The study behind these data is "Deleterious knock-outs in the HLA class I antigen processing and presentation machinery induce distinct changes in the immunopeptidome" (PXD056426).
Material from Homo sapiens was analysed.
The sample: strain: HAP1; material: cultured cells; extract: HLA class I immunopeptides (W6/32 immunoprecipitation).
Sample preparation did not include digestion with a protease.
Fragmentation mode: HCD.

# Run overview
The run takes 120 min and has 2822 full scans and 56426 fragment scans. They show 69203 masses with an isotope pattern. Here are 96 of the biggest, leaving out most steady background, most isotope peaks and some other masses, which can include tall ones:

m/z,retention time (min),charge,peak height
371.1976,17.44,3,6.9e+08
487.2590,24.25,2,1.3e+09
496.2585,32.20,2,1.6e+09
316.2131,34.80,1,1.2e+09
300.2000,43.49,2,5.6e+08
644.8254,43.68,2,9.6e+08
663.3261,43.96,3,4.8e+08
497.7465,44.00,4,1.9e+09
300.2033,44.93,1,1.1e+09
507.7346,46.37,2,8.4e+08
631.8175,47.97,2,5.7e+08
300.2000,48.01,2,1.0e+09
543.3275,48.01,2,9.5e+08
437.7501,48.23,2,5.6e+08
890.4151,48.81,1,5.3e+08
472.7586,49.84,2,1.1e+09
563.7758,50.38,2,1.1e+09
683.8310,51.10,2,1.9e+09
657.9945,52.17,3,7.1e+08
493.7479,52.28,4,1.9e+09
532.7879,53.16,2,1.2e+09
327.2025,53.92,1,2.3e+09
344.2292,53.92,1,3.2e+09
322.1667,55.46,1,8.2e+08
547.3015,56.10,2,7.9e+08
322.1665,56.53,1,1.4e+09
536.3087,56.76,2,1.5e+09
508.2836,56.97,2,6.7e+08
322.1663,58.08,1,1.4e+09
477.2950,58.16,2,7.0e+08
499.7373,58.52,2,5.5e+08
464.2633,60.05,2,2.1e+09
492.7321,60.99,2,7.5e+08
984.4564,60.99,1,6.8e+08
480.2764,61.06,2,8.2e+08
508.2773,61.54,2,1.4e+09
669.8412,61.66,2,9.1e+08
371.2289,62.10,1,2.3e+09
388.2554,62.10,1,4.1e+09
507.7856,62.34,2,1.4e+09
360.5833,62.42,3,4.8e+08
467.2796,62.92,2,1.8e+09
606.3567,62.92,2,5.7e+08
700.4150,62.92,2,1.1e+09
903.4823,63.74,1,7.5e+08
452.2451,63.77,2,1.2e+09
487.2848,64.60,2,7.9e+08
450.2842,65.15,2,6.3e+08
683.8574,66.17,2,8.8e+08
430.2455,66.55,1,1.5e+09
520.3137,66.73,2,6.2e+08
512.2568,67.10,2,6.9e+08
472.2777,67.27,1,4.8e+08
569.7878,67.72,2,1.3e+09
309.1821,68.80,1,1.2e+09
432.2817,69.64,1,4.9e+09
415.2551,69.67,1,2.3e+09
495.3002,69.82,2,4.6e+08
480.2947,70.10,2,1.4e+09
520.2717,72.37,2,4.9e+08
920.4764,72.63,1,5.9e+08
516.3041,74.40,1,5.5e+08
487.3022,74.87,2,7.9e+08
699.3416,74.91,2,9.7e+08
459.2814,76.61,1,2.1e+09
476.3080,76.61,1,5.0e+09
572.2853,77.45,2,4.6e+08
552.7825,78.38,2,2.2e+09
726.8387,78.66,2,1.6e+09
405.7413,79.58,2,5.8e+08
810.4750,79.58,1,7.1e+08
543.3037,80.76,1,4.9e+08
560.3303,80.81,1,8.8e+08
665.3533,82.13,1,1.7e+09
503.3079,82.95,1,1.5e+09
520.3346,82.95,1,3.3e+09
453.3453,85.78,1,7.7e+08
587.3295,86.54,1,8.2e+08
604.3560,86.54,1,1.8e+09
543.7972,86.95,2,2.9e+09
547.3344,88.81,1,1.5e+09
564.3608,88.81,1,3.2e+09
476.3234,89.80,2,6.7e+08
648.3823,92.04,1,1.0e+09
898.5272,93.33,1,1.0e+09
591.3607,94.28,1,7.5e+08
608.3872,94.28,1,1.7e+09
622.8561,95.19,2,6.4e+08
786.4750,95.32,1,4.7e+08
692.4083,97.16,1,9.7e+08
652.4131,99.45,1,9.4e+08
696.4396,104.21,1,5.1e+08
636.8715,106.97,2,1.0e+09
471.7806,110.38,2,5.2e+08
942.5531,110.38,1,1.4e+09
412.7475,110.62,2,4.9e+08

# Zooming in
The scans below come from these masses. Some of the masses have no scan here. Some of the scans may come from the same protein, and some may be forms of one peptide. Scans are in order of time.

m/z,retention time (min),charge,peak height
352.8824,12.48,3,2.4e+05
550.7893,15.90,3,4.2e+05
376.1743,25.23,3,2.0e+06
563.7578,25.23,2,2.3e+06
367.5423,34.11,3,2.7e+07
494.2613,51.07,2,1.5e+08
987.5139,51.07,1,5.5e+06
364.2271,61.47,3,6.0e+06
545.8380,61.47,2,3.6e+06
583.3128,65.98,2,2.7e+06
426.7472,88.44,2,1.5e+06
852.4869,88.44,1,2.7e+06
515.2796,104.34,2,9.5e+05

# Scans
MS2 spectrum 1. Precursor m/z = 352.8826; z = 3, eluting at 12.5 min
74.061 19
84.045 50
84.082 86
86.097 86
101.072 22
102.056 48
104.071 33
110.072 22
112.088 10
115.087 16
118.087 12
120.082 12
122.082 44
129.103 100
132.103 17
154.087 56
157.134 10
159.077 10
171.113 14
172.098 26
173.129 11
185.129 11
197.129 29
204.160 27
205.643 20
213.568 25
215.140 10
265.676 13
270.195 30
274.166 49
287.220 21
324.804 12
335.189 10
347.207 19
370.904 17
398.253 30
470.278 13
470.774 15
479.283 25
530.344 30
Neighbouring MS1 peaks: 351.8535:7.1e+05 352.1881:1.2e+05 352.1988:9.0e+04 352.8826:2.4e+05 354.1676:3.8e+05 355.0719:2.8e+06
Candidates, best first:
* RLQEGARKV | 0.98
Matched peaks: [(84.082, "immonium K-NH3"), (86.097, "immonium L/I"), (84.045, "immonium E-H2O"), (102.056, "immonium E"), (530.344, "y(5)+"), (270.195, "b(2)+"), (398.253, "b(3)+"), (101.072, "immonium Q"), (347.207, "parent-NH3+++"), (470.278, "b(8)++"), (265.676, "y(5)++"), (118.087, "y(1)+"), (112.088, "immonium R-NH3")]

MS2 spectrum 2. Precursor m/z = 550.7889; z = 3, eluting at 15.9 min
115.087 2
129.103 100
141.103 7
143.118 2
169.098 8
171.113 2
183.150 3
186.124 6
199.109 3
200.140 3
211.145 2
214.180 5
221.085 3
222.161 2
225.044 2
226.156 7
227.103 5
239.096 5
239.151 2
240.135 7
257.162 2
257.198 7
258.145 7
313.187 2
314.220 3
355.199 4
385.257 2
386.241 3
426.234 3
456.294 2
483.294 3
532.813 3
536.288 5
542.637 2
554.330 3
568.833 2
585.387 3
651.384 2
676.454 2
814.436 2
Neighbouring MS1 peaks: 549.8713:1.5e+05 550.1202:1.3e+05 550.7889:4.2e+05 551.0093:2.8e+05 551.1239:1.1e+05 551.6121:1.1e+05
Candidates, best first: unknown

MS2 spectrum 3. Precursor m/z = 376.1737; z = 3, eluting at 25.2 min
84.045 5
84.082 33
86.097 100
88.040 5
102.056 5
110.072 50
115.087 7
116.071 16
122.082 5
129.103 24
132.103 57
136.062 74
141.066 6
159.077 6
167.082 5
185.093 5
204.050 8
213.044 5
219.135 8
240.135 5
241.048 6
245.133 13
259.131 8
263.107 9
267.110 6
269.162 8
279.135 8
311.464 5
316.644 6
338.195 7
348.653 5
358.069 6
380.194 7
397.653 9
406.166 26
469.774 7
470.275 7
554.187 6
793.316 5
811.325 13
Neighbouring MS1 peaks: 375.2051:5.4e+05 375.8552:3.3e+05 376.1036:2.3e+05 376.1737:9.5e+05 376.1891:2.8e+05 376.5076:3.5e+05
Candidates, best first:
* KEHADDDPSL | 0.90
Matched peaks: [(86.097, "immonium L/I"), (132.103, "y(1)+"), (110.072, "immonium H"), (84.082, "immonium K-NH3"), (406.166, "b(7)++"), (811.325, "b(7)+"), (397.653, "b(7)-NH3++"), (219.135, "y(2)+"), (267.110, "internal EH"), (84.045, "immonium E-H2O"), (88.040, "immonium D"), (793.316, "b(7)-H2O+"), (240.135, "b(2)-H2O+"), (167.082, "internal PS-H2O"), (348.653, "b(6)++"), (102.056, "immonium E"), (185.093, "internal PS")]

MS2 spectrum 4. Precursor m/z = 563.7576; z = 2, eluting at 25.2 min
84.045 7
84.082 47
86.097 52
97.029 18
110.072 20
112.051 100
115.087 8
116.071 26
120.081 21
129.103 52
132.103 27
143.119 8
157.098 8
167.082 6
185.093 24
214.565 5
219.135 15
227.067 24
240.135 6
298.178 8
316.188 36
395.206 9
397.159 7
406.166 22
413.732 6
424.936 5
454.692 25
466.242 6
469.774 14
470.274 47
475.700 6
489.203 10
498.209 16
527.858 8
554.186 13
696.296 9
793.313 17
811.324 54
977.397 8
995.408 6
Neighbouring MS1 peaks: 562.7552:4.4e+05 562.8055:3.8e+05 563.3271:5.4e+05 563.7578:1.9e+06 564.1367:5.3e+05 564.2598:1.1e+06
The same neutral mass as scan 3, in a different charge state and at about the same time. The peaks in common include that scan's b(7)+, b(7)++, y(1)+ and y(2)+.
Candidates, best first:
* KEHADDDPSL | 0.99
Matched peaks: [(811.324, "b(7)+"), (86.097, "immonium L/I"), (84.082, "immonium K-NH3"), (316.188, "y(3)+"), (132.103, "y(1)+"), (454.692, "b(8)++"), (185.093, "internal PS"), (406.166, "b(7)++"), (110.072, "immonium H"), (793.313, "b(7)-H2O+"), (498.209, "b(9)++"), (219.135, "y(2)+"), (489.203, "b(9)-H2O++"), (696.296, "b(6)+"), (395.206, "b(3)+"), (977.397, "b(9)-H2O+"), (298.178, "y(3)-H2O+"), (157.098, "internal PS-CO"), (397.159, "b(7)-H2O++"), (84.045, "immonium E-H2O"), (466.242, "b(4)+"), (995.408, "b(9)+"), (240.135, "b(2)-H2O+"), (167.082, "internal PS-H2O")]

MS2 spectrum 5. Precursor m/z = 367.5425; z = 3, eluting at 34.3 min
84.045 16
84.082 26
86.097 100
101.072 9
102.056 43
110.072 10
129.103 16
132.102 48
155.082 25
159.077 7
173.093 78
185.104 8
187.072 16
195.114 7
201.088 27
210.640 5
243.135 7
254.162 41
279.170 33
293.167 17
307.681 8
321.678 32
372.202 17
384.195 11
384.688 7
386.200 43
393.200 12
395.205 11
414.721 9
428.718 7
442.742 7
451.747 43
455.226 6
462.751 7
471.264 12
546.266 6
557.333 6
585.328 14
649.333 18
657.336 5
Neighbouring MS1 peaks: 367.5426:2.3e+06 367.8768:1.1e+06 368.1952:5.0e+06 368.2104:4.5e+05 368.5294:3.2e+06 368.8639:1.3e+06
Candidates, best first:
* DLNKWQALL | 0.80
* another sequence or form | 0.20
Matched peaks: [(86.097, "immonium L/I"), (132.102, "y(1)+"), (84.082, "immonium K-NH3"), (84.045, "immonium Q-NH3"), (471.264, "b(4)+"), (393.200, "b(6)++"), (384.195, "b(6)-H2O++"), (101.072, "immonium Q"), (384.688, "b(6)-NH3++"), (428.718, "b(7)++"), (657.336, "b(5)+")]

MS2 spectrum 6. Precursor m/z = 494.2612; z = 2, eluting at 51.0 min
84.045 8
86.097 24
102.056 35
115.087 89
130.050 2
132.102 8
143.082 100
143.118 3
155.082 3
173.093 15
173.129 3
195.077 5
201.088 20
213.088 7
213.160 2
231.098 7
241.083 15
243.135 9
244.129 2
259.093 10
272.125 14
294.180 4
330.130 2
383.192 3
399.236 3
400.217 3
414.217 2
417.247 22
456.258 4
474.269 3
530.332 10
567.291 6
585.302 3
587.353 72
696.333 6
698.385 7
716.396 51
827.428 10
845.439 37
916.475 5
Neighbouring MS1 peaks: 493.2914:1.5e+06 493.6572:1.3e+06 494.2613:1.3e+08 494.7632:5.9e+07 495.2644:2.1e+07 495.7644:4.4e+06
Candidates, best first:
* AAEEGLREL | 0.99
Matched peaks: [(143.082, "b(2)+"), (115.087, "a(2)+"), (587.353, "y(5)+"), (716.396, "y(6)+"), (845.439, "y(7)+"), (102.056, "immonium E"), (86.097, "immonium L/I"), (417.247, "y(3)+"), (201.088, "internal AE"), (173.093, "internal AE-CO"), (241.083, "internal EE-H2O"), (272.125, "b(3)+"), (259.093, "internal EE"), (827.428, "y(7)-H2O+"), (530.332, "y(4)+"), (243.135, "y(2)-H2O+"), (84.045, "immonium E-H2O"), (132.102, "y(1)+"), (698.385, "y(6)-H2O+"), (231.098, "internal EE-CO"), (916.475, "y(8)+"), (294.180, "y(5)++"), (456.258, "internal EGLR"), (399.236, "y(3)-H2O+"), (400.217, "y(3)-NH3+"), (414.217, "y(7)-H2O++"), (244.129, "a(3)+"), (330.130, "internal AEE")]

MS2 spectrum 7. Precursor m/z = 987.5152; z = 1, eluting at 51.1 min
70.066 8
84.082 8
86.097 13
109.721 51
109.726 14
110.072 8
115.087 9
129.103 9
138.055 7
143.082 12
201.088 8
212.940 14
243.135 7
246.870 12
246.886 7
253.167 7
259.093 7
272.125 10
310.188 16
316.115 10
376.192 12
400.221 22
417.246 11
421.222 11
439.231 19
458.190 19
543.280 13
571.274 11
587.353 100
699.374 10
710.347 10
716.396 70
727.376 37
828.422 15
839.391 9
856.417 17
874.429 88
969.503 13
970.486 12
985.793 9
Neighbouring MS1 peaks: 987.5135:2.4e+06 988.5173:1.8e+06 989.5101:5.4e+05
Same neutral mass as scan 6, in a different charge state and at about the same time. Recurring here: that scan's b(2)+, b(3)+, y(3)+, y(5)+ and y(6)+.
Candidates, best first:
* AAEEGLREL | 0.99
Matched peaks: [(587.353, "y(5)+"), (716.396, "y(6)+"), (727.376, "b(7)+"), (458.190, "b(5)+"), (856.417, "b(8)+"), (828.422, "a(8)+"), (86.097, "immonium L/I"), (543.280, "a(6)+"), (969.503, "parent-H2O+"), (970.486, "parent-NH3+"), (143.082, "b(2)+"), (417.246, "y(3)+"), (571.274, "b(6)+"), (316.115, "internal EEG"), (710.347, "b(7)-NH3+"), (699.374, "y(6)-NH3+"), (272.125, "b(3)+"), (839.391, "b(8)-NH3+"), (115.087, "a(2)+"), (201.088, "internal AE"), (259.093, "internal EE"), (243.135, "y(2)-H2O+")]

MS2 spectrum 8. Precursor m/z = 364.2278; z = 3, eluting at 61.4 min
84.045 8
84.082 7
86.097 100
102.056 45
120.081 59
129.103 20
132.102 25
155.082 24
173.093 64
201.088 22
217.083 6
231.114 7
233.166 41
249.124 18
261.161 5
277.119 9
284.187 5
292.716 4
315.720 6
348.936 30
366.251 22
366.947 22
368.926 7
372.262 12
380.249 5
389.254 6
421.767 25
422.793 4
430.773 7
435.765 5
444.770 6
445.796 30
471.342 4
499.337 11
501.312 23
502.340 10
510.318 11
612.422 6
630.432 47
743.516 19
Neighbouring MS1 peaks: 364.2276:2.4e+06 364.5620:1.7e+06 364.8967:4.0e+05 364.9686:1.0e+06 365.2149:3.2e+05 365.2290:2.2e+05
Candidates, best first:
* AEFIKRTIL | 0.99
Matched peaks: [(86.097, "immonium L/I"), (173.093, "a(2)+"), (120.081, "immonium F"), (630.432, "y(5)+"), (102.056, "immonium E"), (233.166, "internal FI-CO"), (445.796, "y(7)++"), (132.102, "y(1)+"), (501.312, "y(8)-H2O++"), (201.088, "b(2)+"), (743.516, "y(6)+"), (249.124, "internal EF-CO"), (372.262, "y(6)++"), (510.318, "y(8)++"), (499.337, "internal IKRT"), (502.340, "y(4)+"), (277.119, "internal EF"), (84.045, "immonium E-H2O"), (84.082, "immonium K-NH3"), (315.720, "y(5)++"), (389.254, "internal FIK"), (612.422, "y(5)-H2O+"), (261.161, "internal FI")]

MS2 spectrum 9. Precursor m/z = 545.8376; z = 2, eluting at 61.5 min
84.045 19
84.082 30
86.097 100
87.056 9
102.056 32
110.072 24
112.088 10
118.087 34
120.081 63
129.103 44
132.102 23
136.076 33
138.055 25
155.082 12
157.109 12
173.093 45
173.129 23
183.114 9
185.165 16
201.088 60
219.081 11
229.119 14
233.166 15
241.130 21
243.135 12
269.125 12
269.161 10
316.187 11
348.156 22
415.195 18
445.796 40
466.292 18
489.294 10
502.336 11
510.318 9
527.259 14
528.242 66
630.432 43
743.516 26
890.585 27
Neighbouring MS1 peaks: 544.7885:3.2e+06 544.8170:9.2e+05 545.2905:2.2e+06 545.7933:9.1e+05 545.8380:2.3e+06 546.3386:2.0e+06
Same neutral mass as scan 8, at another charge and at about the same time. Shared peaks include scan 8's b(2)+, y(1)+, y(4)+, y(5)+, y(6)+, y(7)++ and y(8)++.
Candidates, best first:
* AEFIKRTIL | 0.99
Matched peaks: [(86.097, "immonium L/I"), (120.081, "immonium F"), (201.088, "b(2)+"), (173.093, "a(2)+"), (630.432, "y(5)+"), (445.796, "y(7)++"), (102.056, "immonium E"), (84.082, "immonium K-NH3"), (890.585, "y(7)+"), (743.516, "y(6)+"), (132.102, "y(1)+"), (348.156, "b(3)+"), (84.045, "immonium E-H2O"), (502.336, "y(4)+"), (112.088, "immonium R-NH3"), (510.318, "y(8)++")]

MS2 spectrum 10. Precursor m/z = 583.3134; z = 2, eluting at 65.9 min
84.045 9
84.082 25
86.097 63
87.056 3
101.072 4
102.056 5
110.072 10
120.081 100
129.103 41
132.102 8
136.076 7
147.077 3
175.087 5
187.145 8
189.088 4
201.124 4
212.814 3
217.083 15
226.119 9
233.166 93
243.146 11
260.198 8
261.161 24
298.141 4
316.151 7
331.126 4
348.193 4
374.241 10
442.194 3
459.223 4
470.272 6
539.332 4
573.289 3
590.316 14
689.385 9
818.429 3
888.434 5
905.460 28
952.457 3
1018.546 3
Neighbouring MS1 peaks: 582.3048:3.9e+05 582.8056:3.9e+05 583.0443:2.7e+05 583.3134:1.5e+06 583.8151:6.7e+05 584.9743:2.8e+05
Candidates, best first:
* FLSEVSENKL | 0.99
Matched peaks: [(120.081, "immonium F"), (233.166, "a(2)+"), (86.097, "immonium L/I"), (905.460, "y(8)+"), (84.082, "immonium K-NH3"), (261.161, "b(2)+"), (217.083, "internal SE"), (590.316, "y(5)+"), (243.146, "internal NK"), (374.241, "y(3)+"), (689.385, "y(6)+"), (84.045, "immonium E-H2O"), (260.198, "y(2)+"), (132.102, "y(1)+"), (316.151, "internal SEV"), (888.434, "y(8)-NH3+"), (102.056, "immonium E"), (189.088, "internal SE-CO"), (331.126, "internal SEN"), (459.223, "b(4)-H2O+"), (348.193, "b(3)+"), (298.141, "internal SEV-H2O"), (201.124, "internal LS"), (1018.546, "y(9)+"), (818.429, "y(7)+"), (573.289, "y(5)-NH3+"), (87.056, "immonium N")]

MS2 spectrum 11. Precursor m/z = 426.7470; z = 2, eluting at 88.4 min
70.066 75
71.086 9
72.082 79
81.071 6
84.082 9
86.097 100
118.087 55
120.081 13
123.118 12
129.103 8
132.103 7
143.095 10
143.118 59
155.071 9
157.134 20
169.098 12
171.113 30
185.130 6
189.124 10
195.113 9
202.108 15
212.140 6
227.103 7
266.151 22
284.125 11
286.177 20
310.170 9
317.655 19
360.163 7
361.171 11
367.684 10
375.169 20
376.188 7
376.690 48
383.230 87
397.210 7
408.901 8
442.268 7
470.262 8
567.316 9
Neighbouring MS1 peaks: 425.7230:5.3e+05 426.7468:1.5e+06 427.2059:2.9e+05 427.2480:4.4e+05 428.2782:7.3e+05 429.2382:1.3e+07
Candidates, best first:
* GLLGEPPAV | 0.99
Matched peaks: [(86.097, "immonium L/I"), (383.230, "y(4)+"), (72.082, "immonium V"), (70.066, "immonium P"), (143.118, "a(2)+"), (118.087, "y(1)+"), (171.113, "b(2)+"), (266.151, "internal PPA"), (286.177, "y(3)+"), (169.098, "internal PA"), (284.125, "internal GEP"), (189.124, "y(2)+"), (195.113, "internal PP"), (567.316, "b(6)+"), (470.262, "b(5)+"), (397.210, "internal LGEP"), (227.103, "internal EP"), (442.268, "a(5)+")]

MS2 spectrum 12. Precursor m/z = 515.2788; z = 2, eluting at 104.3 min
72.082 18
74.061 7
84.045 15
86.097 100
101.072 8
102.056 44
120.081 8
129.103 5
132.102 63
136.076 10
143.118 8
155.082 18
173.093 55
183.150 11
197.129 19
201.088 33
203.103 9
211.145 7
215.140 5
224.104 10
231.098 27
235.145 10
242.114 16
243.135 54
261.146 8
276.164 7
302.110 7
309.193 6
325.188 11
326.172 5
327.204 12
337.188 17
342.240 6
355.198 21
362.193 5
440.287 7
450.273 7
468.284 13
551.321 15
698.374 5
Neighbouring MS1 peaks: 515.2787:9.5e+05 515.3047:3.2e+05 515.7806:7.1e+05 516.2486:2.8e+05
Candidates, best first:
* AEPGSILTEL | 0.90
Matched peaks: [(86.097, "immonium L/I"), (132.102, "y(1)+"), (173.093, "a(2)+"), (243.135, "y(2)-H2O+"), (102.056, "immonium E"), (201.088, "b(2)+"), (231.098, "internal TE"), (355.198, "internal PGSI"), (197.129, "internal LT-H2O"), (155.082, "internal PG"), (242.114, "internal PGS"), (84.045, "immonium E-H2O"), (468.284, "internal PGSIL"), (224.104, "internal PGS-H2O"), (203.103, "internal TE-CO"), (261.146, "y(2)+"), (74.061, "immonium T"), (215.140, "internal LT"), (362.193, "y(3)+")]

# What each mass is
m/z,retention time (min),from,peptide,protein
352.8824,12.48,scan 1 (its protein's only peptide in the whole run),RLQEGARKV,MUTYH (rests on one peptide)
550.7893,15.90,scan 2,no label,-
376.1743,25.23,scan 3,KEHADDDPSL,KDM2B
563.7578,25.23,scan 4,KEHADDDPSL,KDM2B
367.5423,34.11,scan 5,DLNKWQALL (uncertain),-
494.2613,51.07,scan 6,AAEEGLREL,DAPK3
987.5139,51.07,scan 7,AAEEGLREL,DAPK3
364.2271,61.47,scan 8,AEFIKRTIL,CENPN
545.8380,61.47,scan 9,AEFIKRTIL,CENPN
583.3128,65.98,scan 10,FLSEVSENKL,LRRC8B (or a close relative)
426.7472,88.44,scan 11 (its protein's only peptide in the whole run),GLLGEPPAV,RAVER2 (rests on one peptide)
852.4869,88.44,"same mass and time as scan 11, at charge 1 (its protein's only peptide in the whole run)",GLLGEPPAV,RAVER2 (rests on one peptide)
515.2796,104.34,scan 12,AEPGSILTEL,UBR5